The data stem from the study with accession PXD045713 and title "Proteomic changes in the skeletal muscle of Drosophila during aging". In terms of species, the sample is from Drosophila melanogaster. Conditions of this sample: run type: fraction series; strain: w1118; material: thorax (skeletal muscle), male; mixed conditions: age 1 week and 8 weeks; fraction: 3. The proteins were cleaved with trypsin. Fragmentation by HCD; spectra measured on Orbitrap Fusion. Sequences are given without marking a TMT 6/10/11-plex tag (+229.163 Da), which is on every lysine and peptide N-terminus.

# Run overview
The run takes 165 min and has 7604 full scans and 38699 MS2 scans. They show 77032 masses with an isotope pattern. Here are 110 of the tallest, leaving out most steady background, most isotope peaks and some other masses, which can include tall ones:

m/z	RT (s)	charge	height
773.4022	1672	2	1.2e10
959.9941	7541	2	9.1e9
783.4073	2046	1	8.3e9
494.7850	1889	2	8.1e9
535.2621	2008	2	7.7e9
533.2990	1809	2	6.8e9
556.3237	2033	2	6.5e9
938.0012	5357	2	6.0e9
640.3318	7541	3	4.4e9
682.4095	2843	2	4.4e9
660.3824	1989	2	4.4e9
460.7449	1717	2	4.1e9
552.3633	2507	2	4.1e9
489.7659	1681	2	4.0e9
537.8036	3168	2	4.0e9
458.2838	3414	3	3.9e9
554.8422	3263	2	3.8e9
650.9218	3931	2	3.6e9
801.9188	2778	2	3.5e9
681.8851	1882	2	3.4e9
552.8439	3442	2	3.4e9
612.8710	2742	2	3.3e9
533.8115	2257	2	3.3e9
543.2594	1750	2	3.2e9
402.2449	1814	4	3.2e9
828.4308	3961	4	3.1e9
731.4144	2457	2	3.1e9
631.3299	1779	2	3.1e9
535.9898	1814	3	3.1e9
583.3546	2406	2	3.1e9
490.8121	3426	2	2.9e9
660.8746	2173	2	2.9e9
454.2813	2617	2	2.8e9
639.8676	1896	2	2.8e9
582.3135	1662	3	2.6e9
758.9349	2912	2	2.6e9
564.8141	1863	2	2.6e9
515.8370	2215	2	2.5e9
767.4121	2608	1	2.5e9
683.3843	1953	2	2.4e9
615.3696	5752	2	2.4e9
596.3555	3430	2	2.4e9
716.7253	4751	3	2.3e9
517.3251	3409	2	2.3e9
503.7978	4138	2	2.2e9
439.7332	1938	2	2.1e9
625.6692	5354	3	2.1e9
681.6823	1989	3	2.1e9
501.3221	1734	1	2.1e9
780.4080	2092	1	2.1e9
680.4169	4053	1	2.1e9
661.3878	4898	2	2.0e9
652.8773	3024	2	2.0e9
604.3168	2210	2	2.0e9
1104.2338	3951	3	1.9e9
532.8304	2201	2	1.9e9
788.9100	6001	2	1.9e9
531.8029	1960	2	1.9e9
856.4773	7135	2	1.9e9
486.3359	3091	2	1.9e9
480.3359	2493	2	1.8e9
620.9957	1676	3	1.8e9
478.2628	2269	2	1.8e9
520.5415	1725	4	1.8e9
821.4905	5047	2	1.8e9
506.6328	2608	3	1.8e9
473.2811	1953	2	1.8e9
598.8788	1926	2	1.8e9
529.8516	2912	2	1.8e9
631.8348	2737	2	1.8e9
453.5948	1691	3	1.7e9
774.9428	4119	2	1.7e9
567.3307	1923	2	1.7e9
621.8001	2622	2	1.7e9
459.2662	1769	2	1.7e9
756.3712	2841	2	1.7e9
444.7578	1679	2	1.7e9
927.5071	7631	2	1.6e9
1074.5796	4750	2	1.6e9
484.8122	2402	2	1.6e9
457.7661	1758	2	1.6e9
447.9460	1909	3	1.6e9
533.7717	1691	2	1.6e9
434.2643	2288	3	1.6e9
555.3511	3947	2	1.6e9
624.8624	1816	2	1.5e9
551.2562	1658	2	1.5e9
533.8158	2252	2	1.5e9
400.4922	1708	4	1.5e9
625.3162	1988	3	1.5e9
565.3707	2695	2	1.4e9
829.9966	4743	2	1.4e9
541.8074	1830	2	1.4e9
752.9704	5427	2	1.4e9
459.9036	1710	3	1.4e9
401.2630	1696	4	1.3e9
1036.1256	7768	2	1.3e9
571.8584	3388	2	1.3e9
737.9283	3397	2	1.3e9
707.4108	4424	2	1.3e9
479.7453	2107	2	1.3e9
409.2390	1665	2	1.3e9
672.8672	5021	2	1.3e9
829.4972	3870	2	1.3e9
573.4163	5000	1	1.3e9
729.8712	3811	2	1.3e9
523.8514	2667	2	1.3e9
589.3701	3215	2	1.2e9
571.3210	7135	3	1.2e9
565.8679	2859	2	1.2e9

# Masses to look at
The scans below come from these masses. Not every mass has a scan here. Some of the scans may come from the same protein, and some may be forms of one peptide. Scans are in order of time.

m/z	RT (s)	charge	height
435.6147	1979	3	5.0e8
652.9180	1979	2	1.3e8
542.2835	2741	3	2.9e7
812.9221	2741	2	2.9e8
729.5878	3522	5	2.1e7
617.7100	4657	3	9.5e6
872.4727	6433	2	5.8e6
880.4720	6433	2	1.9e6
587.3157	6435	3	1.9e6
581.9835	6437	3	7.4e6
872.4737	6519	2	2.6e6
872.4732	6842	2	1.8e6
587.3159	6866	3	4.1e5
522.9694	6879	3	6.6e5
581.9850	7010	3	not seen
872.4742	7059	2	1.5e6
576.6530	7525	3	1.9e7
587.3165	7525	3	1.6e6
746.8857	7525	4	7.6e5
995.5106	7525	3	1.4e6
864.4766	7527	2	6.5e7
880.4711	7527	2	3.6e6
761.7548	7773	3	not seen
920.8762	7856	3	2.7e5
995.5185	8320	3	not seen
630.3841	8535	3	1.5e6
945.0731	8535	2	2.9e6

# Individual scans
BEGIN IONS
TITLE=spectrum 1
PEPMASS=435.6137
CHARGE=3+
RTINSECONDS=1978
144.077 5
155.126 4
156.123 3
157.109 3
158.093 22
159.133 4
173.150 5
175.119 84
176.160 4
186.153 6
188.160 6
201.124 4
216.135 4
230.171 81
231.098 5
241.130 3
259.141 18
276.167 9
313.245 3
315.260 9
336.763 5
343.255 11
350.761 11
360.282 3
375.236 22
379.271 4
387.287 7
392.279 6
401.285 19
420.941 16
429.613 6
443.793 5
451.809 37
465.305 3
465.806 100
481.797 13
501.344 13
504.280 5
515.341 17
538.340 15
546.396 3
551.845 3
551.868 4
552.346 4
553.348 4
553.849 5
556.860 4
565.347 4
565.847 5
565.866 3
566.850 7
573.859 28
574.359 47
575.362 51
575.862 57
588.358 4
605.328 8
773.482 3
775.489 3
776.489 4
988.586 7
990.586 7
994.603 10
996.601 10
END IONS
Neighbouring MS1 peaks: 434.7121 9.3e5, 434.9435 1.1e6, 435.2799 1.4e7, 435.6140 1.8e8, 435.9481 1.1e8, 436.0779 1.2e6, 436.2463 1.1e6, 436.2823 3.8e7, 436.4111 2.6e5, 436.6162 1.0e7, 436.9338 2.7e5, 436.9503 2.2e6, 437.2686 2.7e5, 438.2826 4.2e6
Ion assignments: 157.109 = y1-H2O, 158.093 = y1-NH3, 175.119 = y1, 201.124 = int VT, 230.171 = whole tag, 231.098 = int TE, 259.141 = y2-NH3, 276.167 = y2, 315.260 = a1, 343.255 = b1, 350.761 = b2²⁺, 375.236 = y3, 392.279 = b3-H2O²⁺, 401.285 = b3²⁺, 429.613 = p-H2O³⁺, 465.806 = b4²⁺, 481.797 = y6²⁺, 504.280 = y4, 515.341 = b5²⁺, 556.860 = b6-H2O²⁺, 565.866 = b6²⁺, 588.358 = int KTE, 605.328 = y5
Rank 1: LKTEVTR [near certain, 99%]
Source protein: Paramyosin, long form (Prm, P35415)

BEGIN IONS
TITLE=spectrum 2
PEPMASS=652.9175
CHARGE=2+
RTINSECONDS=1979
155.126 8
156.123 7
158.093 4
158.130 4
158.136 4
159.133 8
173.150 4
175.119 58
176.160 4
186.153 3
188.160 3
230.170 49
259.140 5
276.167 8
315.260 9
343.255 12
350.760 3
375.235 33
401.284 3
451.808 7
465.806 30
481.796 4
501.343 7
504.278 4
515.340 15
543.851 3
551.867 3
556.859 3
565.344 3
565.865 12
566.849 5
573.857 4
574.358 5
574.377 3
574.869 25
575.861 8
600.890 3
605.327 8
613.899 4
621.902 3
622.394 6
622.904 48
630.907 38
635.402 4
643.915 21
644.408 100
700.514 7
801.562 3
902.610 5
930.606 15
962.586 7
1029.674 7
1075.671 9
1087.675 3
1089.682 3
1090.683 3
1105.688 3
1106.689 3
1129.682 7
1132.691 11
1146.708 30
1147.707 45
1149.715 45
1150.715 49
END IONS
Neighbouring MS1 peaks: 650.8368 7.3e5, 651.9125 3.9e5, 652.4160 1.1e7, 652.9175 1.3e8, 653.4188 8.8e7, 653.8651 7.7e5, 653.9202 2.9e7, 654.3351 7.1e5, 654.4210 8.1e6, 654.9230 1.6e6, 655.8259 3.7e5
The same neutral mass as scan 1, at another charge and at about the same time. Shared peaks include that scan's b5²⁺, b6²⁺, y1, y2, y3, y4, y5 and y6²⁺.
Ion assignments: 158.093 = y1-NH3, 175.119 = y1, 230.170 = whole tag, 259.140 = y2-NH3, 276.167 = y2, 315.260 = a1, 343.255 = b1, 375.235 = y3, 465.806 = b4²⁺, 481.796 = y6²⁺, 504.278 = y4, 515.340 = b5²⁺, 556.859 = b6-H2O²⁺, 565.865 = b6²⁺, 605.327 = y5, 643.915 = p-H2O²⁺, 644.408 = p-NH3²⁺, 700.514 = b2, 801.562 = b3, 902.610 = a4, 930.606 = b4, 962.586 = y6, 1029.674 = b5
Rank 1: LKTEVTR [near certain, 99%]
Source protein: Paramyosin, long form (Prm, P35415)

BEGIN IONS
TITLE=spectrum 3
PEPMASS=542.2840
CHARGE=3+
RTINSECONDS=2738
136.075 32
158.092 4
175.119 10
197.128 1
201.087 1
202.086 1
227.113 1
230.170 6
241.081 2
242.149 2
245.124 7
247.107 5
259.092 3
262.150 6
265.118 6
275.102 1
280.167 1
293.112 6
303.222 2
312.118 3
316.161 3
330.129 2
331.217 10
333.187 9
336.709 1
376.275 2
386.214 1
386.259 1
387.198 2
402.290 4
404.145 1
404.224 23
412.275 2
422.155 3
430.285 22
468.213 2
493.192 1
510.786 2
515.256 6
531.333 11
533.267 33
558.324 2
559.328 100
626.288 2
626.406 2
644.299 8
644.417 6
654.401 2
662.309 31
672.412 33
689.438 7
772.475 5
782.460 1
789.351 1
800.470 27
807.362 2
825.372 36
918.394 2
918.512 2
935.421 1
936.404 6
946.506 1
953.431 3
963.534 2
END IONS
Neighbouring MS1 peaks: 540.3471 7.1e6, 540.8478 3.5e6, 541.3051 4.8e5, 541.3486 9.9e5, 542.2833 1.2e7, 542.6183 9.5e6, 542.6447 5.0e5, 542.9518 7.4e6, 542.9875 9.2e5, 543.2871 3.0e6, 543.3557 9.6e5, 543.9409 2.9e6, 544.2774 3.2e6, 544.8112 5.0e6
Ion assignments: 136.075 = imm Y, 158.092 = y1-NH3, 175.119 = y1, 201.087 = int EA, 230.170 = whole tag, 241.081 = int EE-H2O, 242.149 = int LQ, 245.124 = y2-NH3, 259.092 = int EE, 262.150 = y2, 265.118 = int YE-CO, 275.102 = int YE-H2O, 293.112 = int YE, 303.222 = a1, 312.118 = int EEA-H2O, 316.161 = y3-NH3, 330.129 = int EEA, 331.217 = b1, 333.187 = y3, 386.214 = y4-H2O, 387.198 = y4-NH3, 402.290 = a2, 404.145 = int YEE-H2O, 404.224 = y4, 412.275 = b2-H2O, 422.155 = int YEE, 430.285 = b2, 468.213 = y8-H2O²⁺, 493.192 = int YEEA, 515.256 = y5-H2O, 531.333 = a3, 533.267 = y5, 559.328 = b3, 644.299 = y6-H2O, 644.417 = a4, 654.401 = b4-H2O, 662.309 = y6, 672.412 = b4, 772.475 = a5, 782.460 = b5-H2O, 800.470 = b5, 807.362 = y7-H2O, 825.372 = y7, 935.421 = y8-H2O, 936.404 = y8-NH3, 946.506 = b6-NH3, 953.431 = y8, 963.534 = b6
Rank 1: TVELQYEEAASR [near certain, 99%]
Source protein: Paramyosin, long form (Prm, P35415)

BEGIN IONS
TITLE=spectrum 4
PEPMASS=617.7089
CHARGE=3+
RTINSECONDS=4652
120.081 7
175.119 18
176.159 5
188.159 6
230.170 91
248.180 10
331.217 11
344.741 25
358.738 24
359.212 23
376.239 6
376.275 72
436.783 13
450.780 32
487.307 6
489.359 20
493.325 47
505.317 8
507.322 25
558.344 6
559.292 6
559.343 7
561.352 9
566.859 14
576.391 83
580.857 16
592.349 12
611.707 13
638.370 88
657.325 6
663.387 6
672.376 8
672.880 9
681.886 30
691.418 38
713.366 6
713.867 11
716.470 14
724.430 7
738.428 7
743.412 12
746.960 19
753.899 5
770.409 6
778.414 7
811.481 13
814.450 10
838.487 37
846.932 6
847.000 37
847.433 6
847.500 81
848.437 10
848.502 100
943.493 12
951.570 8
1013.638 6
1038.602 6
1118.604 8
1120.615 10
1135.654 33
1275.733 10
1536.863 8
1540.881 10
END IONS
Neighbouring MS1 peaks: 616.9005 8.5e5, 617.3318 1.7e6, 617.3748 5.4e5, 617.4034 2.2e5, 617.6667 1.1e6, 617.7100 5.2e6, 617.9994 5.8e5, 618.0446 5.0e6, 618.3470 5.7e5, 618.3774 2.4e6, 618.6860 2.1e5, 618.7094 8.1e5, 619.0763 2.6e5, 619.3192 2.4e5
Ion assignments: 120.081 = imm F, 230.170 = whole tag, 331.217 = a1, 358.738 = b2²⁺, 359.212 = b1, 376.275 = y1, 450.780 = b4²⁺, 489.359 = y2, 507.322 = b5²⁺, 576.391 = y3, 580.857 = b6²⁺, 611.707 = p-H2O³⁺, 638.370 = b7²⁺, 672.880 = b8-H2O²⁺, 681.886 = b8²⁺, 691.418 = y4, 716.470 = b2, 738.428 = b9²⁺, 746.960 = y9²⁺, 838.487 = y5, 951.570 = y6, 1013.638 = b5, 1038.602 = y7, 1135.654 = y8, 1275.733 = b7
Rank 1: EKPSLFDSIK [near certain, 99%]
Source protein: SH2/SH3 adapter protein dreadlocks (dock, Q8IPW2)

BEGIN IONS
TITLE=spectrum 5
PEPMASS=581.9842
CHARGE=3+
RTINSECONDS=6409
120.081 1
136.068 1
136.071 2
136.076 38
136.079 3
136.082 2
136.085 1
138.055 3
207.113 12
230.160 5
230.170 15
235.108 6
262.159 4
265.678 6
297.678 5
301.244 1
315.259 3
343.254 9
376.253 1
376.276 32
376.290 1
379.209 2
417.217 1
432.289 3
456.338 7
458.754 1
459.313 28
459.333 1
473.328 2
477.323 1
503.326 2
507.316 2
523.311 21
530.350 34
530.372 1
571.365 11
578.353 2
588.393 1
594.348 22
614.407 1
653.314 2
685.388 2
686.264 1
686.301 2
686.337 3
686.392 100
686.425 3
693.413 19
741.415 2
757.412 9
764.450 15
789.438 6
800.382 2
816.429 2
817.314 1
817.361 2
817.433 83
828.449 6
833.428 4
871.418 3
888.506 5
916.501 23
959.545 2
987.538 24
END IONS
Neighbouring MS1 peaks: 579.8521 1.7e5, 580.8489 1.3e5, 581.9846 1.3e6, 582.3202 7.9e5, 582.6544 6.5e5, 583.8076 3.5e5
Ion assignments: 136.076 = imm Y, 207.113 = int AY-CO, 230.160 = y2-CH4SO²⁺, 230.170 = whole tag, 235.108 = int AY, 262.159 = y2²⁺, 265.678 = y3-CH4SO²⁺, 297.678 = y3²⁺, 315.259 = a1, 343.254 = b1, 376.276 = y1, 379.209 = y4²⁺, 456.338 = b2, 459.313 = y2-CH4SO, 523.311 = y2, 530.350 = y3-CH4SO, 571.365 = b3, 594.348 = y3, 686.392 = b4, 693.413 = y4-CH4SO, 757.412 = y4, 764.450 = y5-CH4SO, 789.438 = a5, 817.433 = b5, 828.449 = y5, 888.506 = a6, 916.501 = b6, 959.545 = a7, 987.538 = b7
Rank 1: LIDDMVAYAM[Oxidation]K [near certain, 99%]
Source protein: Isocitrate dehydrogenase [NADP] (Idh, B7Z0E0)

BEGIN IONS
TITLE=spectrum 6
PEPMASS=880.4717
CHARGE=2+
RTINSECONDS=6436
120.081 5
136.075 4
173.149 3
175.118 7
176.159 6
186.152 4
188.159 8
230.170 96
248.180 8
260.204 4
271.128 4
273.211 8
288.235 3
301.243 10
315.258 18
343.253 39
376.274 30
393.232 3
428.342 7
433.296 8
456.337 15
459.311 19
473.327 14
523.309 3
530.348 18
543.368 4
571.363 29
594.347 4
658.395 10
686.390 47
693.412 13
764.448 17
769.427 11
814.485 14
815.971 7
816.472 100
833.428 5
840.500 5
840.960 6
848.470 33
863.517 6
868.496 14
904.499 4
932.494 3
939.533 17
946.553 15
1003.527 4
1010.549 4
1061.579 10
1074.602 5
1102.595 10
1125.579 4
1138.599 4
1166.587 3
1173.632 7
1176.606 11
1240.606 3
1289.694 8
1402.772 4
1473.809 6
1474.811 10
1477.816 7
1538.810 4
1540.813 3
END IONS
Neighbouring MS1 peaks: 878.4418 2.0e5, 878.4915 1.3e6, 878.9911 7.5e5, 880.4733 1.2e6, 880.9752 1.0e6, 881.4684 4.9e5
Compared with scan 5, the neutral mass is about 16.00 Da heavier. Shared peaks include that scan's b1, b2, b3, b4, y1, y2 and y3. Shifted by that mass: that scan's b5 to 833.428, b6 to 932.494, b7 to 1003.527.
Ion assignments: 136.075 = imm Y, 230.170 = whole tag, 315.258 = a1, 343.253 = b1, 376.274 = y1, 428.342 = a2, 456.337 = b2, 459.311 = y2-CH4SO, 523.309 = y2, 530.348 = y3-CH4SO, 543.368 = a3, 571.363 = b3, 594.347 = y3, 658.395 = a4, 686.390 = b4, 693.412 = y4-CH4SO, 764.448 = y5-CH4SO, 769.427 = b5-CH4SO, 833.428 = b5, 848.470 = p-CH4SO²⁺, 863.517 = y6-CH4SO, 868.496 = b6-CH4SO, 904.499 = a6, 932.494 = b6, 939.533 = b7-CH4SO, 1003.527 = b7, 1010.549 = y7-CH4SO, 1102.595 = b8-CH4SO, 1125.579 = y8-CH4SO, 1138.599 = a8, 1166.587 = b8, 1173.632 = b9-CH4SO, 1240.606 = y9-CH4SO
Rank 1: LIDDM[Oxidation]VAYAM[Oxidation]K [near certain, 99%]
Source protein: Isocitrate dehydrogenase [NADP] (Idh, B7Z0E0)

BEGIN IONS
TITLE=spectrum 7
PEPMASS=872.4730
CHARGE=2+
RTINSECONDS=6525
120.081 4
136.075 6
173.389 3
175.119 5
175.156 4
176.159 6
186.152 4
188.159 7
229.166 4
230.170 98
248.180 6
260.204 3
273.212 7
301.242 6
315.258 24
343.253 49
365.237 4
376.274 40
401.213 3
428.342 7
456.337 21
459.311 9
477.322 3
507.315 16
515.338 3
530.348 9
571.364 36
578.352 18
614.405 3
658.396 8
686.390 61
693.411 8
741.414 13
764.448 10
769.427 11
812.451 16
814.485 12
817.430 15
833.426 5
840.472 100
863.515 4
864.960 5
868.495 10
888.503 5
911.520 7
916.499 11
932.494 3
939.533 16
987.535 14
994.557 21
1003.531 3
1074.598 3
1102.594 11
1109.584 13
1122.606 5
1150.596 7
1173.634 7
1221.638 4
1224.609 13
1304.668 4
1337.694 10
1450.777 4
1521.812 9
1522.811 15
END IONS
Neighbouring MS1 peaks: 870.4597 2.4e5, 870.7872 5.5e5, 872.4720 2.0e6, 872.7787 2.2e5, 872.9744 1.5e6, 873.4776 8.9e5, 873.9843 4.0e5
Same neutral mass as scan 5, in a different charge state, but 2 min later. A modification may sit on another residue here, which would move the fragments between the two sites. Recurring here: that scan's b1, b2, b3, b4 and y1.
Ion assignments: 136.075 = imm Y, 230.170 = whole tag, 315.258 = a1, 343.253 = b1, 376.274 = y1, 428.342 = a2, 456.337 = b2, 507.315 = y2, 571.364 = b3, 578.352 = y3, 658.396 = a4, 686.390 = b4, 741.414 = y4, 769.427 = b5-CH4SO, 812.451 = y5, 833.426 = b5, 840.472 = p-CH4SO²⁺, 868.495 = b6-CH4SO, 911.520 = y6, 932.494 = b6, 939.533 = b7-CH4SO, 994.557 = y7-CH4SO, 1003.531 = b7, 1102.594 = b8-CH4SO, 1109.584 = y8-CH4SO, 1173.634 = b9-CH4SO, 1224.609 = y9-CH4SO, 1304.668 = b10-CH4SO, 1337.694 = y10-CH4SO
Rank 1: LIDDM[Oxidation]VAYAMK [near certain, 99%]
Source protein: Isocitrate dehydrogenase [NADP] (Idh, B7Z0E0)

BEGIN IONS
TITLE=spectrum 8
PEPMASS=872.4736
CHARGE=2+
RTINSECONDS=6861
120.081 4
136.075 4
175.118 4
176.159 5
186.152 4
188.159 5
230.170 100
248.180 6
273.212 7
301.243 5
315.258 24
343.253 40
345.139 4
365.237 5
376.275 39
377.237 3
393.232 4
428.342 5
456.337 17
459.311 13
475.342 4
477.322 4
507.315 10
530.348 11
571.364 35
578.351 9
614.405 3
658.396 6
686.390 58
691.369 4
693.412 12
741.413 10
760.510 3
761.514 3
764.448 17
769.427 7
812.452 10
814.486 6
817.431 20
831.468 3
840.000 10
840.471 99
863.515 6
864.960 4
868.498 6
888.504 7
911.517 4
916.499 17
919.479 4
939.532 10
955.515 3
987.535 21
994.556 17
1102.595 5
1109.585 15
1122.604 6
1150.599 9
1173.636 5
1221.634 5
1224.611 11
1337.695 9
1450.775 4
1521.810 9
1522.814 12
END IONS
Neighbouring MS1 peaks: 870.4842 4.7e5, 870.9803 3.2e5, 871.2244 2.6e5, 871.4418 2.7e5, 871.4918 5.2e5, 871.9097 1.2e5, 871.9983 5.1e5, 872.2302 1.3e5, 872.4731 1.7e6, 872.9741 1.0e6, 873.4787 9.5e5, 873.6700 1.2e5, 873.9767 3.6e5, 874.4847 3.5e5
Same precursor as scan 7, but 6 min later. A modification may sit on another residue here, which would move the fragments between the two sites. The peaks in common include scan 7's b1, b2, b3, b4 and y1.
Ion assignments: 136.075 = imm Y, 230.170 = whole tag, 315.258 = a1, 343.253 = b1, 376.275 = y1, 428.342 = a2, 456.337 = b2, 459.311 = y2-CH4SO, 530.348 = y3-CH4SO, 571.364 = b3, 658.396 = a4, 686.390 = b4, 693.412 = y4-CH4SO, 764.448 = y5-CH4SO, 817.431 = b5, 840.471 = p-CH4SO²⁺, 863.515 = y6-CH4SO, 888.504 = a6, 916.499 = b6, 987.535 = b7, 994.556 = y7-CH4SO, 1109.585 = y8-CH4SO, 1122.604 = a8, 1150.599 = b8, 1221.634 = b9, 1224.611 = y9-CH4SO, 1337.695 = y10-CH4SO
Rank 1: LIDDMVAYAM[Oxidation]K [toss-up, 60%]; else LIDDM[Oxidation]VAYAMK [toss-up, 40%]
The peaks do not settle the modification site.
Source protein: Isocitrate dehydrogenase [NADP] (Idh, B7Z0E0)

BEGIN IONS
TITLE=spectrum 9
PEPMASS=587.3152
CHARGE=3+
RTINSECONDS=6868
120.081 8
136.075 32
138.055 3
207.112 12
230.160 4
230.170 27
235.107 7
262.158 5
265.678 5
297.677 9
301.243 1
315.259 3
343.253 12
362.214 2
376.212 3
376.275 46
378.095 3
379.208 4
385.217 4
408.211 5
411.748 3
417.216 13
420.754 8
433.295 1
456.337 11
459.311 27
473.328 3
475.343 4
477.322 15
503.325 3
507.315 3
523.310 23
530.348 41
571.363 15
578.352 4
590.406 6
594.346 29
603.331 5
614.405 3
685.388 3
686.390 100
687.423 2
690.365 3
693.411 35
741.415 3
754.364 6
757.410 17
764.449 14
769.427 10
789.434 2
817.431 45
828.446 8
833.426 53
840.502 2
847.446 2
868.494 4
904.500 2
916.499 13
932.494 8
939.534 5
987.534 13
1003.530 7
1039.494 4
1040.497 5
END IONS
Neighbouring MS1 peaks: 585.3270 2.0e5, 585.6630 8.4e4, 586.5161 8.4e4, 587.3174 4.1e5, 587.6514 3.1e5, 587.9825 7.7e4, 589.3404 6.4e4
Same neutral mass as scan 6, at another charge, but 7 min later. The peaks in common include scan 6's b3, b4, b5, b6, b7, y1, y2 and y3.
Ion assignments: 136.075 = imm Y, 207.112 = int AY-CO, 230.160 = y2-CH4SO²⁺, 230.170 = whole tag, 235.107 = int AY, 262.158 = y2²⁺, 265.678 = y3-CH4SO²⁺, 297.677 = y3²⁺, 315.259 = a1, 343.253 = b1, 376.275 = y1, 378.095 = int DDM[Oxidation], 379.208 = y4²⁺, 456.337 = b2, 459.311 = y2-CH4SO, 523.310 = y2, 530.348 = y3-CH4SO, 571.363 = b3, 594.346 = y3, 686.390 = b4, 693.411 = y4-CH4SO, 757.410 = y4, 764.449 = y5-CH4SO, 769.427 = b5-CH4SO, 828.446 = y5, 833.426 = b5, 868.494 = b6-CH4SO, 904.500 = a6, 932.494 = b6, 939.534 = b7-CH4SO, 1003.530 = b7
Rank 1: LIDDM[Oxidation]VAYAM[Oxidation]K [near certain, 99%]
Source protein: Isocitrate dehydrogenase [NADP] (Idh, B7Z0E0)

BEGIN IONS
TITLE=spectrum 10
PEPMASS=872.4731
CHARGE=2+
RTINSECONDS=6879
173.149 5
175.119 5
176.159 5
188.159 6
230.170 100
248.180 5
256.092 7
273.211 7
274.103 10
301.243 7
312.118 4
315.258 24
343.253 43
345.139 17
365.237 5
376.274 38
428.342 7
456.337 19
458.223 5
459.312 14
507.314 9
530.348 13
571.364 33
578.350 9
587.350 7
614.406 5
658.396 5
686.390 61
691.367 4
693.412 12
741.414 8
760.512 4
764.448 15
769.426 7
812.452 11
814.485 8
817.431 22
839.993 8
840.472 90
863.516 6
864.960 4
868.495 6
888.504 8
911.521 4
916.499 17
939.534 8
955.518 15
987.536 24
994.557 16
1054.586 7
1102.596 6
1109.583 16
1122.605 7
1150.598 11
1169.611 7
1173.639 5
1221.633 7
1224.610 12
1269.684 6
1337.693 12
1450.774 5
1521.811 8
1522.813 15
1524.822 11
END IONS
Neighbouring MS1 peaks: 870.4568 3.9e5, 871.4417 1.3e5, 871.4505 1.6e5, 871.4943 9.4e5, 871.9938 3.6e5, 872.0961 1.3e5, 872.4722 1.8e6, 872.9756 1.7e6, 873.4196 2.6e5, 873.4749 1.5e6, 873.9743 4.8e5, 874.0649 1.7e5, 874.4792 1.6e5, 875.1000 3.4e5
The same precursor as scan 7, but 6 min later. A modification may sit on another residue here, which would move the fragments between the two sites. Recurring here: that scan's b1, b2, b3, b4 and y1.
Ion assignments: 230.170 = whole tag, 315.258 = a1, 343.253 = b1, 376.274 = y1, 428.342 = a2, 456.337 = b2, 459.312 = y2-CH4SO, 530.348 = y3-CH4SO, 571.364 = b3, 658.396 = a4, 686.390 = b4, 693.412 = y4-CH4SO, 764.448 = y5-CH4SO, 817.431 = b5, 840.472 = p-CH4SO²⁺, 863.516 = y6-CH4SO, 888.504 = a6, 916.499 = b6, 987.536 = b7, 994.557 = y7-CH4SO, 1109.583 = y8-CH4SO, 1122.605 = a8, 1150.598 = b8, 1221.633 = b9, 1224.610 = y9-CH4SO, 1337.693 = y10-CH4SO
Rank 1: LIDDMVAYAM[Oxidation]K [likely, 70%]; else LIDDM[Oxidation]VAYAMK [long shot, 30%]
The peaks do not settle the modification site.
Source protein: Isocitrate dehydrogenase [NADP] (Idh, B7Z0E0)

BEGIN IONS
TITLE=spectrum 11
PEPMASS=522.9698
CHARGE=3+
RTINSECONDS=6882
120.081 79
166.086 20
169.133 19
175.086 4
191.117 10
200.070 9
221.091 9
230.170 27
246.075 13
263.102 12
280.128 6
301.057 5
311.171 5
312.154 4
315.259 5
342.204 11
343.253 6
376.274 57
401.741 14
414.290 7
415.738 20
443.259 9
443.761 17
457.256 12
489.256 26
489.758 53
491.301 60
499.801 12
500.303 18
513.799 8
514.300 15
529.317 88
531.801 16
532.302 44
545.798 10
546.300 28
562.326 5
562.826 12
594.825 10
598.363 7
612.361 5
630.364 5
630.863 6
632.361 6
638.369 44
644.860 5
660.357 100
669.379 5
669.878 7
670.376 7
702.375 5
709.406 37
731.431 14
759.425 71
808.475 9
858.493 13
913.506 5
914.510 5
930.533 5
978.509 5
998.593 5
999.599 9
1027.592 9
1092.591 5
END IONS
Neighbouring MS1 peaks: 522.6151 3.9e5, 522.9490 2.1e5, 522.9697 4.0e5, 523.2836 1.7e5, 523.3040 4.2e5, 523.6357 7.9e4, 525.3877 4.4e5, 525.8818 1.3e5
Ion assignments: 120.081 = imm F, 230.170 = whole tag, 263.102 = int FD, 315.259 = a1, 343.253 = b1, 376.274 = y1, 414.290 = b2, 491.301 = y2, 529.317 = b3, 632.361 = a4, 638.369 = y3, 660.357 = b4, 709.406 = y4, 731.431 = a5, 759.425 = b5, 808.475 = y5, 858.493 = b6
Rank 1: LADMVVAFDK [near certain, 99%]
Source protein: C-1-tetrahydrofolate synthase, cytoplasmic (pug, O96553)

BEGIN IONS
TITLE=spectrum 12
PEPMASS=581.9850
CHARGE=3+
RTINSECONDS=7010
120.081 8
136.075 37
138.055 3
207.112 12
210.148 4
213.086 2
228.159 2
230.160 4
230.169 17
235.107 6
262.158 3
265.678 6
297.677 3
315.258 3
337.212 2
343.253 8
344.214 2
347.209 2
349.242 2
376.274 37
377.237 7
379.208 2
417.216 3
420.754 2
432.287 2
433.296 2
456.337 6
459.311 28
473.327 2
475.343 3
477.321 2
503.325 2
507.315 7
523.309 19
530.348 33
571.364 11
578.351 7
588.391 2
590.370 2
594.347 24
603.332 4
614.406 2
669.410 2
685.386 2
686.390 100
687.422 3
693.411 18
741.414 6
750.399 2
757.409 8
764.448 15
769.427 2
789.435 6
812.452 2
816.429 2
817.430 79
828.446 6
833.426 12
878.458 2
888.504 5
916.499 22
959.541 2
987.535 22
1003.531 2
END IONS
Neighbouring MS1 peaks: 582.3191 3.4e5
The same neutral mass as scan 7, at another charge, but 8 min later. A modification may sit on another residue here, which would move the fragments between the two sites. Recurring here: that scan's b1, b2, b3, b4 and y1.
Ion assignments: 136.075 = imm Y, 207.112 = int AY-CO, 230.160 = y2-CH4SO²⁺, 230.169 = whole tag, 235.107 = int AY, 262.158 = y2²⁺, 265.678 = y3-CH4SO²⁺, 297.677 = y3²⁺, 315.258 = a1, 343.253 = b1, 347.209 = y4-CH4SO²⁺, 376.274 = y1, 379.208 = y4²⁺, 456.337 = b2, 459.311 = y2-CH4SO, 523.309 = y2, 530.348 = y3-CH4SO, 571.364 = b3, 594.347 = y3, 686.390 = b4, 693.411 = y4-CH4SO, 757.409 = y4, 764.448 = y5-CH4SO, 789.435 = a5, 817.430 = b5, 828.446 = y5, 888.504 = a6, 916.499 = b6, 959.541 = a7, 987.535 = b7
Rank 1: LIDDMVAYAM[Oxidation]K [near certain, 99%]
Source protein: Isocitrate dehydrogenase [NADP] (Idh, B7Z0E0)

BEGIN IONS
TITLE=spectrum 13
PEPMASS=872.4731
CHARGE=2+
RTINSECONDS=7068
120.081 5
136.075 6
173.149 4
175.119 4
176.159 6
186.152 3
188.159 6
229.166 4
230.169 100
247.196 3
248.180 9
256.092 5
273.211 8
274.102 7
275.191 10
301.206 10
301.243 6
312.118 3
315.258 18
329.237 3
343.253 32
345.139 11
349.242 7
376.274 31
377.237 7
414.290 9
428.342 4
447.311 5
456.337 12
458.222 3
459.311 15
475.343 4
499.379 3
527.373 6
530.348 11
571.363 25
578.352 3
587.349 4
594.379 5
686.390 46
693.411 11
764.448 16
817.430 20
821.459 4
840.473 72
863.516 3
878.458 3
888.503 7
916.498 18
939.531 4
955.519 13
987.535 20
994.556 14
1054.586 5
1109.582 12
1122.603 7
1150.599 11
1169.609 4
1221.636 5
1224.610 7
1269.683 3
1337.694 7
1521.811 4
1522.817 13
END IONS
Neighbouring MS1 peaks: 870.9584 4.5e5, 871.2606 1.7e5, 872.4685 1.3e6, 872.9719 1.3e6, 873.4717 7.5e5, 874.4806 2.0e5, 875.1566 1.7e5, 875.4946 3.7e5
Same precursor as scan 7, but 9 min later. A modification may sit on another residue here, which would move the fragments between the two sites. Recurring here: scan 7's b1, b2, b3, b4 and y1.
Ion assignments: 136.075 = imm Y, 230.169 = whole tag, 315.258 = a1, 343.253 = b1, 376.274 = y1, 428.342 = a2, 456.337 = b2, 459.311 = y2-CH4SO, 530.348 = y3-CH4SO, 571.363 = b3, 686.390 = b4, 693.411 = y4-CH4SO, 764.448 = y5-CH4SO, 817.430 = b5, 840.473 = p-CH4SO²⁺, 863.516 = y6-CH4SO, 888.503 = a6, 916.498 = b6, 987.535 = b7, 994.556 = y7-CH4SO, 1109.582 = y8-CH4SO, 1122.603 = a8, 1150.599 = b8, 1221.636 = b9, 1224.610 = y9-CH4SO, 1337.694 = y10-CH4SO
Rank 1: LIDDMVAYAM[Oxidation]K [near certain, 99%]
Source protein: Isocitrate dehydrogenase [NADP] (Idh, B7Z0E0)

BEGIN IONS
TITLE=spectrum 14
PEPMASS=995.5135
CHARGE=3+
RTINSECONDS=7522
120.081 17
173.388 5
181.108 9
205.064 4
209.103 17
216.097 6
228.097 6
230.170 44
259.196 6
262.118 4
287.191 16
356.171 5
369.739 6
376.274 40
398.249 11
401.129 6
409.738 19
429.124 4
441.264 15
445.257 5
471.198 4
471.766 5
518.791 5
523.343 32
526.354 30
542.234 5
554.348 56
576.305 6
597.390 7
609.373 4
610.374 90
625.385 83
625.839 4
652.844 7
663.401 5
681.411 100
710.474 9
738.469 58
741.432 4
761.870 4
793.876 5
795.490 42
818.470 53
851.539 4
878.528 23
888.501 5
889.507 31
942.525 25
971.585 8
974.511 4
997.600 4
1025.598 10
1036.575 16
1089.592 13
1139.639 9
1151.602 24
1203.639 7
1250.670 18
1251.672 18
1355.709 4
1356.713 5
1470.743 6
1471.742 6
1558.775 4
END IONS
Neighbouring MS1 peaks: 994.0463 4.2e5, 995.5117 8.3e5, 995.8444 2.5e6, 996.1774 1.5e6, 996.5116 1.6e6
Ion assignments: 120.081 = imm F, 181.108 = int AH-CO, 205.064 = int GM[Oxidation], 209.103 = int AH, 216.097 = int NT, 230.170 = whole tag, 259.196 = a1, 262.118 = int FN, 287.191 = b1, 356.171 = int FAH, 376.274 = y1, 409.738 = y5²⁺, 441.264 = b3, 445.257 = y6²⁺, 471.198 = int DFAH, 518.791 = y7²⁺, 523.343 = y2, 526.354 = a4, 554.348 = b4, 576.305 = y8²⁺, 597.390 = a5, 610.374 = y3, 625.385 = b5, 625.839 = y9²⁺, 663.401 = y4-H2O, 681.411 = y4, 710.474 = a6, 738.469 = b6, 795.490 = b7, 818.470 = y5, 878.528 = b8-CH4SO, 889.507 = y6, 942.525 = b8, 1025.598 = b9-CH4SO, 1036.575 = y7, 1089.592 = b9, 1139.639 = b10-CH4SO, 1151.602 = y8, 1203.639 = b10, 1250.670 = y9, 1251.672 = y9 iso1, 1355.709 = b12-CH4SO, 1356.713 = b12-CH4SO iso1, 1470.743 = b13-CH4SO, 1471.742 = b13-CH4SO iso1
Rank 1: GPGIALGM[Oxidation]FNTDDSIVDFAHASFK [near certain, 99%]
Source protein: Isocitrate dehydrogenase [NADP] (Idh, B7Z0E0)

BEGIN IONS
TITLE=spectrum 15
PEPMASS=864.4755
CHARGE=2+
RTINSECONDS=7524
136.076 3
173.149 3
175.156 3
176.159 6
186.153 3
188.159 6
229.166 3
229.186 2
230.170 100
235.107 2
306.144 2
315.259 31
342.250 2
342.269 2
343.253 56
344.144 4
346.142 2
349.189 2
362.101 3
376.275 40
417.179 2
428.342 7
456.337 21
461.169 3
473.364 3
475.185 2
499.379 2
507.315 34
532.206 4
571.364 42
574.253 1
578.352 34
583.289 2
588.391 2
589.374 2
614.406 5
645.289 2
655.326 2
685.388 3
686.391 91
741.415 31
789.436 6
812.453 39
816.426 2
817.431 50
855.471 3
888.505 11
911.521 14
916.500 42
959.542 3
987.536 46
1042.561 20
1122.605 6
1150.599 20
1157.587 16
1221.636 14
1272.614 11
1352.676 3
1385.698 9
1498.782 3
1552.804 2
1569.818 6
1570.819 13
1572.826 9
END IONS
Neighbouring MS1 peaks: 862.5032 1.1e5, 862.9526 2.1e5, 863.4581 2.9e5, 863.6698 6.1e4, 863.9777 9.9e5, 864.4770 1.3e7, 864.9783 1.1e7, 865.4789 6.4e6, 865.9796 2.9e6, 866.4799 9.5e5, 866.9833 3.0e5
Against scan 5, the neutral mass is about 15.99 Da lighter. The peaks in common include scan 5's b1, b2, b3, b4, b5, b6, b7 and y1. Moved by the same mass: scan 5's y2 to 507.315, y3 to 578.352, y4 to 741.415, y5 to 812.453.
Ion assignments: 136.076 = imm Y, 230.170 = whole tag, 235.107 = int AY, 306.144 = int AYA, 315.259 = a1, 343.253 = b1, 344.144 = int IDD, 346.142 = int DMV, 362.101 = int DDM, 376.275 = y1, 417.179 = int DMVA, 428.342 = a2, 456.337 = b2, 461.169 = int DDMV, 475.185 = int IDDM, 507.315 = y2, 571.364 = b3, 578.352 = y3, 686.391 = b4, 741.415 = y4, 789.436 = a5, 812.453 = y5, 817.431 = b5, 855.471 = p-H2O²⁺, 888.505 = a6, 911.521 = y6, 916.500 = b6, 959.542 = a7, 987.536 = b7, 1042.561 = y7, 1122.605 = a8, 1150.599 = b8, 1157.587 = y8, 1221.636 = b9, 1272.614 = y9, 1352.676 = b10, 1385.698 = y10
Rank 1: LIDDMVAYAMK [near certain, 99%]
Source protein: Isocitrate dehydrogenase [NADP] (Idh, B7Z0E0)

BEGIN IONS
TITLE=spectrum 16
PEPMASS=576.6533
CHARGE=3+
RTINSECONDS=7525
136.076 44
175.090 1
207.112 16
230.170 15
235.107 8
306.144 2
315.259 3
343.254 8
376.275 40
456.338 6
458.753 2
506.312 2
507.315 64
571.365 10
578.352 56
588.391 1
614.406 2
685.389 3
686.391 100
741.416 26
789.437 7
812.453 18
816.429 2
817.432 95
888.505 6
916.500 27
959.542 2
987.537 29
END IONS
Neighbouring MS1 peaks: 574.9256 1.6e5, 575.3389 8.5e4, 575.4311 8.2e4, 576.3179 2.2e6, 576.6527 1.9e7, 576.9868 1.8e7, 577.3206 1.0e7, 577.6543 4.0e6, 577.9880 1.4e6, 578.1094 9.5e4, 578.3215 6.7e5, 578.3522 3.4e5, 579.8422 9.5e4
The same neutral mass as scan 15, in a different charge state and at about the same time. The peaks in common include scan 15's b5, b6, b7, y1, y2, y3, y4 and y5.
Ion assignments: 136.076 = imm Y, 207.112 = int AY-CO, 230.170 = whole tag, 235.107 = int AY, 306.144 = int AYA, 315.259 = a1, 343.254 = b1, 376.275 = y1, 456.338 = b2, 507.315 = y2, 571.365 = b3, 578.352 = y3, 686.391 = b4, 741.416 = y4, 789.437 = a5, 812.453 = y5, 817.432 = b5, 888.505 = a6, 916.500 = b6, 959.542 = a7, 987.537 = b7
Rank 1: LIDDMVAYAMK [near certain, 99%]
Source protein: Isocitrate dehydrogenase [NADP] (Idh, B7Z0E0)

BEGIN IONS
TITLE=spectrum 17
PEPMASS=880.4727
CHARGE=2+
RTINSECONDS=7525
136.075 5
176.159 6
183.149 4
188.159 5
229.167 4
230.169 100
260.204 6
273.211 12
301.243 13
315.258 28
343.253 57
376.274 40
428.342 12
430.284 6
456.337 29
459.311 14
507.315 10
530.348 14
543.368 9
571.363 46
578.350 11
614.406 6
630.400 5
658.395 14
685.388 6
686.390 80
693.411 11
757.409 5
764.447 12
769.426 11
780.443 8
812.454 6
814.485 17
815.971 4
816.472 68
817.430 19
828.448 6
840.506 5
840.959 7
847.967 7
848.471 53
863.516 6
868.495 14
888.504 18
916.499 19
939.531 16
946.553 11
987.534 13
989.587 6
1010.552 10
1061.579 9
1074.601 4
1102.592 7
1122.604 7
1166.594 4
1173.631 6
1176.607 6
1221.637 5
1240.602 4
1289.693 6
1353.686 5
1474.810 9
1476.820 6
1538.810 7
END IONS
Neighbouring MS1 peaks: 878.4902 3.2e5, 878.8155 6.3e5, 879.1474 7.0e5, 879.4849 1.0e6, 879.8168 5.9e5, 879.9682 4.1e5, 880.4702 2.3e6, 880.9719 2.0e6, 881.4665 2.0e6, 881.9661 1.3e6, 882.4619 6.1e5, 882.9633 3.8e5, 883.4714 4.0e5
Same precursor as scan 6, but 18 min later. The peaks in common include scan 6's b1, b2, b3, b4, b8 and y1.
Ion assignments: 136.075 = imm Y, 230.169 = whole tag, 315.258 = a1, 343.253 = b1, 376.274 = y1, 428.342 = a2, 456.337 = b2, 459.311 = y2-CH4SO, 530.348 = y3-CH4SO, 543.368 = a3, 571.363 = b3, 658.395 = a4, 686.390 = b4, 693.411 = y4-CH4SO, 757.409 = y4, 764.447 = y5-CH4SO, 769.426 = b5-CH4SO, 828.448 = y5, 848.471 = p-CH4SO²⁺, 863.516 = y6-CH4SO, 868.495 = b6-CH4SO, 939.531 = b7-CH4SO, 1010.552 = y7-CH4SO, 1102.592 = b8-CH4SO, 1166.594 = b8, 1173.631 = b9-CH4SO, 1240.602 = y9-CH4SO, 1353.686 = y10-CH4SO
Rank 1: LIDDM[Oxidation]VAYAM[Oxidation]K [near certain, 99%]
Source protein: Isocitrate dehydrogenase [NADP] (Idh, B7Z0E0)

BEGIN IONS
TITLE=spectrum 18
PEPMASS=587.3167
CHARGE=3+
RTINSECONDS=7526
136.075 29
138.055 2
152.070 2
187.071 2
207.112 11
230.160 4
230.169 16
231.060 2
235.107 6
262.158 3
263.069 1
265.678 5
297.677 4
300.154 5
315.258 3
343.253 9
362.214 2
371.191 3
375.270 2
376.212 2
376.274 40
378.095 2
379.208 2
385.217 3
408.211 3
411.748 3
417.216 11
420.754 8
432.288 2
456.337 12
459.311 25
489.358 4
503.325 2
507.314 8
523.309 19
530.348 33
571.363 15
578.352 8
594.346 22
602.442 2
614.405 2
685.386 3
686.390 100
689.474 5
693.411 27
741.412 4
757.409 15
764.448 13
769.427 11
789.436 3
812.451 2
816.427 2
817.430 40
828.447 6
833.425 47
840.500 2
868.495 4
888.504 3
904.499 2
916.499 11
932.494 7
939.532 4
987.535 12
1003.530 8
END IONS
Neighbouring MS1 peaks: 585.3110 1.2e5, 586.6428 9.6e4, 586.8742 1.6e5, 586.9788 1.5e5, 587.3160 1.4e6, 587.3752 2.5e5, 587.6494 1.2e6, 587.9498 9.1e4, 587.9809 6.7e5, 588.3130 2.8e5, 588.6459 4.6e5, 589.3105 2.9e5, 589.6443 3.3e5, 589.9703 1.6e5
Same neutral mass as scan 6, in a different charge state, but 18 min later. Shared peaks include that scan's b3, b4, b5, b6, b7, y1, y2 and y3.
Ion assignments: 136.075 = imm Y, 207.112 = int AY-CO, 230.160 = y2-CH4SO²⁺, 230.169 = whole tag, 231.060 = int DD, 235.107 = int AY, 262.158 = y2²⁺, 263.069 = int DM[Oxidation], 265.678 = y3-CH4SO²⁺, 297.677 = y3²⁺, 315.258 = a1, 343.253 = b1, 376.274 = y1, 378.095 = int DDM[Oxidation], 379.208 = y4²⁺, 456.337 = b2, 459.311 = y2-CH4SO, 523.309 = y2, 530.348 = y3-CH4SO, 571.363 = b3, 594.346 = y3, 686.390 = b4, 693.411 = y4-CH4SO, 757.409 = y4, 764.448 = y5-CH4SO, 769.427 = b5-CH4SO, 828.447 = y5, 833.425 = b5, 868.495 = b6-CH4SO, 904.499 = a6, 932.494 = b6, 939.532 = b7-CH4SO, 1003.530 = b7
Rank 1: LIDDM[Oxidation]VAYAM[Oxidation]K [near certain, 99%]
Source protein: Isocitrate dehydrogenase [NADP] (Idh, B7Z0E0)

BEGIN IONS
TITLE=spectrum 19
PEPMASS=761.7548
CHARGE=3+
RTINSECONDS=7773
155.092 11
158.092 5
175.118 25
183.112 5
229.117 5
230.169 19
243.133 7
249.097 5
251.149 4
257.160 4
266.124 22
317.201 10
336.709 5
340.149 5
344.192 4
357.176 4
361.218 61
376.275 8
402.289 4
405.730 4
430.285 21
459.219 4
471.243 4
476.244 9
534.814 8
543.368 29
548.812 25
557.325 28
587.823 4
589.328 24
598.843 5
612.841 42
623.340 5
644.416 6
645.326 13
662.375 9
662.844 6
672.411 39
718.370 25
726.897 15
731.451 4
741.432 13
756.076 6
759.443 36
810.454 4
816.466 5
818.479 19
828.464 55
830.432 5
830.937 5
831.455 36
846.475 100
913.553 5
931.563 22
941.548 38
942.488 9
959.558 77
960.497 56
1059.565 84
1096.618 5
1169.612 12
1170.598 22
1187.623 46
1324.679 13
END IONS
Ion assignments: 158.092 = y1-NH3, 175.118 = y1, 229.117 = int VE, 230.169 = whole tag, 243.133 = int LE, 251.149 = int LH, 257.160 = y2-NH3, 266.124 = int HQ, 317.201 = b1, 344.192 = y3-NH3, 357.176 = int QVE, 361.218 = y3, 402.289 = a2, 430.285 = b2, 459.219 = y4-NH3, 471.243 = int VEIE, 476.244 = y4, 543.368 = b3, 548.812 = b8²⁺, 589.328 = y5, 612.841 = b9²⁺, 644.416 = a4, 662.375 = b10²⁺, 662.844 = y11²⁺, 672.411 = b4, 718.370 = y6, 726.897 = b11²⁺, 731.451 = a5, 741.432 = b5-H2O, 756.076 = p-NH3³⁺, 759.443 = b5, 818.479 = a6, 828.464 = b6-H2O, 831.455 = y7, 846.475 = b6, 931.563 = a7, 941.548 = b7-H2O, 942.488 = y8-H2O, 959.558 = b7, 960.497 = y8, 1059.565 = y9, 1096.618 = b8, 1169.612 = y10-H2O, 1170.598 = y10-NH3, 1187.623 = y10, 1324.679 = y11
Rank 1: SLLESSLHQVEIELDSVR [very likely, 90%]
Source protein: Paramyosin, long form (Prm, P35415)

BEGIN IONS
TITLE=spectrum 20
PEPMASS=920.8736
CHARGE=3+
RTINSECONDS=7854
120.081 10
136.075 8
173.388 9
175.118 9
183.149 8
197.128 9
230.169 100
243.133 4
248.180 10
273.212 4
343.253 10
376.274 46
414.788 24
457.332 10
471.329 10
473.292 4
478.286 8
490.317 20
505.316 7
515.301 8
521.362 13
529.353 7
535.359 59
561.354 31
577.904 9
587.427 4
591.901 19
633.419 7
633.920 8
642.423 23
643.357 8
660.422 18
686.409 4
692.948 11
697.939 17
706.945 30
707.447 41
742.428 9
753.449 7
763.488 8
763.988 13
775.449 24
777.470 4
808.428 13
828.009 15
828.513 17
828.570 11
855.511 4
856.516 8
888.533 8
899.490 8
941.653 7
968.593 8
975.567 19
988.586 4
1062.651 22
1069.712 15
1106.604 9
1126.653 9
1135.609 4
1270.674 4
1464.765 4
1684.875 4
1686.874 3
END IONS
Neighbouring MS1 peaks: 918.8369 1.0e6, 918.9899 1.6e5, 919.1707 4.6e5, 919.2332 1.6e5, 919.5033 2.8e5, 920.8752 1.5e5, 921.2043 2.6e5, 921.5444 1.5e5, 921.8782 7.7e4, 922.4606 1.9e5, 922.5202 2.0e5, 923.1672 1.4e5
Ion assignments: 230.169 = whole tag, 243.133 = int EL, 376.274 = y1, 414.788 = b3²⁺, 471.329 = b4²⁺, 473.292 = y2-NH3, 490.317 = y2, 535.359 = b5²⁺, 561.354 = y3, 587.427 = b1, 591.901 = b6²⁺, 633.419 = b7-H2O²⁺, 633.920 = b7-H2O²⁺ iso1, 642.423 = b7²⁺, 660.422 = y4, 697.939 = b8-H2O²⁺, 706.945 = b8²⁺, 707.447 = b8²⁺ iso1, 763.488 = b9²⁺, 763.988 = b9²⁺ iso1, 775.449 = y5, 828.009 = b10²⁺, 828.513 = b10²⁺ iso1, 828.570 = b3, 888.533 = y6, 941.653 = b4, 975.567 = y7, 1069.712 = b5, 1106.604 = y8
Rank 1: KLQIQITELEMSLDVANK [near certain, 99%]
Source protein: Paramyosin, long form (Prm, P35415)

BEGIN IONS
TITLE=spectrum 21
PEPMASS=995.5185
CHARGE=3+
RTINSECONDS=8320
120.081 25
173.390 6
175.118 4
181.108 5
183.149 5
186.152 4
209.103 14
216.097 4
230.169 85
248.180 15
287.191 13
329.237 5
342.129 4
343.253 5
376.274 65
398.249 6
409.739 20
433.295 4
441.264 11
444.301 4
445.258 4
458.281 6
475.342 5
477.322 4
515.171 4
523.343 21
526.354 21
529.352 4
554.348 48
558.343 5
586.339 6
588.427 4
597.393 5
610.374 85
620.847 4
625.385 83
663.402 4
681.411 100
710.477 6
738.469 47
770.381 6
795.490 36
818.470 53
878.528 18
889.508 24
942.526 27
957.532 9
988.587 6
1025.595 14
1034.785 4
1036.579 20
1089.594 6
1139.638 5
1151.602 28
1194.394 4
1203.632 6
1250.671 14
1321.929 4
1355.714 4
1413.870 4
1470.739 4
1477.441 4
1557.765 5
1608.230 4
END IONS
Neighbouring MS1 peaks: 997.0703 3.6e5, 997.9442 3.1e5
Same precursor as scan 14, but 13 min later. The peaks in common include that scan's y4, y5, y5²⁺, y6, y6²⁺, y7, y8 and y9.
Ion assignments: 120.081 = imm F, 181.108 = int AH-CO, 209.103 = int AH, 216.097 = int NT, 230.169 = whole tag, 287.191 = b1, 376.274 = y1, 409.739 = y5²⁺, 441.264 = b3, 445.258 = y6²⁺, 523.343 = y2, 526.354 = a4, 554.348 = b4, 597.393 = a5, 610.374 = y3, 625.385 = b5, 663.402 = y4-H2O, 681.411 = y4, 710.477 = a6, 738.469 = b6, 795.490 = b7, 818.470 = y5, 878.528 = b8-CH4SO, 889.508 = y6, 942.526 = b8, 1025.595 = b9-CH4SO, 1036.579 = y7, 1089.594 = b9, 1139.638 = b10-CH4SO, 1151.602 = y8, 1203.632 = b10, 1250.671 = y9, 1355.714 = b12-CH4SO, 1470.739 = b13-CH4SO, 1557.765 = b14-CH4SO
Rank 1: GPGIALGM[Oxidation]FNTDDSIVDFAHASFK [very likely, 90%]
Source protein: Isocitrate dehydrogenase [NADP] (Idh, B7Z0E0)

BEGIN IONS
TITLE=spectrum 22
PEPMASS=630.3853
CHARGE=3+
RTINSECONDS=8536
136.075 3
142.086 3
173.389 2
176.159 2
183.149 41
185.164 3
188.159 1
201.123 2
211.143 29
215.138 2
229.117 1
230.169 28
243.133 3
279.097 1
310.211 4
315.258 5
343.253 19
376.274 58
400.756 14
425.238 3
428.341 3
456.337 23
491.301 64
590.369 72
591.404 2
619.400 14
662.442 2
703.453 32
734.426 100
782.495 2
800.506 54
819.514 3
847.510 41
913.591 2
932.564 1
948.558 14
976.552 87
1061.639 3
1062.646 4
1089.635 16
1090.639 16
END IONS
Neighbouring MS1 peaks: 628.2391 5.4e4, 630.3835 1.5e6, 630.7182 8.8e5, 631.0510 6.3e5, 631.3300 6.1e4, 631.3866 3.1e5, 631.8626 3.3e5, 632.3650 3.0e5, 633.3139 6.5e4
Ion assignments: 136.075 = imm Y, 183.149 = int LP-CO, 201.123 = int DL-CO, 211.143 = int LP, 215.138 = int LE-CO, 229.117 = int DL, 230.169 = whole tag, 243.133 = int LE, 279.097 = int YD, 310.211 = int PLV, 315.258 = a1, 343.253 = b1, 376.274 = y1, 400.756 = y5²⁺, 425.238 = int PLVD, 428.341 = a2, 456.337 = b2, 491.301 = y2, 590.369 = y3, 591.404 = a3, 619.400 = b3, 703.453 = y4, 734.426 = b4, 782.495 = y5-H2O, 800.506 = y5, 819.514 = a5, 847.510 = b5, 913.591 = y6, 948.558 = a6, 976.552 = b6, 1061.639 = a7, 1062.646 = a7 iso1, 1089.635 = b7, 1090.639 = b7 iso1
Rank 1: LLYDLELPLVDK [near certain, 99%]
Source protein: C-1-tetrahydrofolate synthase, cytoplasmic (pug, O96553)

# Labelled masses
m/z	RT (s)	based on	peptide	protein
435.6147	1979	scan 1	LKTEVTR	Prm
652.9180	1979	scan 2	LKTEVTR	Prm
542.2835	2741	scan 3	TVELQYEEAASR	Prm
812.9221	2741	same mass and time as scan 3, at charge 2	TVELQYEEAASR	Prm
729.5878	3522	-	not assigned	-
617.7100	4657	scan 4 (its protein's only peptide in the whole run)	EKPSLFDSIK	dock (rests on one peptide)
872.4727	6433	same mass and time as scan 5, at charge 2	LIDDMVAYAM[Oxidation]K	Idh
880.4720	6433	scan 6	LIDDM[Oxidation]VAYAM[Oxidation]K	Idh
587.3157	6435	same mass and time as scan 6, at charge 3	LIDDM[Oxidation]VAYAM[Oxidation]K	Idh
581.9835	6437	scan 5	LIDDMVAYAM[Oxidation]K	Idh
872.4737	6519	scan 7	LIDDM[Oxidation]VAYAMK	Idh
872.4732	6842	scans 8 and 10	LIDDMVAYAM[Oxidation]K (site uncertain)	Idh
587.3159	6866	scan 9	LIDDM[Oxidation]VAYAM[Oxidation]K	Idh
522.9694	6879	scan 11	LADMVVAFDK	pug
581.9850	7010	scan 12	LIDDMVAYAM[Oxidation]K	Idh
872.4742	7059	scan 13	LIDDMVAYAM[Oxidation]K	Idh
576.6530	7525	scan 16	LIDDMVAYAMK	Idh
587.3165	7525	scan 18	LIDDM[Oxidation]VAYAM[Oxidation]K	Idh
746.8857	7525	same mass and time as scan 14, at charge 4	GPGIALGM[Oxidation]FNTDDSIVDFAHASFK	Idh
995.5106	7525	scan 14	GPGIALGM[Oxidation]FNTDDSIVDFAHASFK	Idh
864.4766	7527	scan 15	LIDDMVAYAMK	Idh
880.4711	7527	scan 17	LIDDM[Oxidation]VAYAM[Oxidation]K	Idh
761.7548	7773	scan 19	SLLESSLHQVEIELDSVR	Prm
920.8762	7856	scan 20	KLQIQITELEMSLDVANK	Prm
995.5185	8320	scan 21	GPGIALGM[Oxidation]FNTDDSIVDFAHASFK	Idh
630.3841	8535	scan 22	LLYDLELPLVDK	pug
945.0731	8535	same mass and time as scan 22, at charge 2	LLYDLELPLVDK	pug

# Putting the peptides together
- Scans 1, 2, 3, 19 and 20: 4 peptides of Paramyosin, long form (Prm, P35415). These scans cover residues 256-273, 537-543, 547-564 and 631-642 of its 879 residues.
- Scans 5, 6, 7, 8, 9, 10, 12, 13, 14, 15, 16, 17, 18 and 21: 2 peptides of Isocitrate dehydrogenase [NADP] (Idh, B7Z0E0). These scans cover residues 236-259 and 311-321 of its 479 residues.
- Scans 11 and 22: 2 peptides of C-1-tetrahydrofolate synthase, cytoplasmic (pug, O96553). These scans cover residues 619-628 and 847-858 of its 968 residues.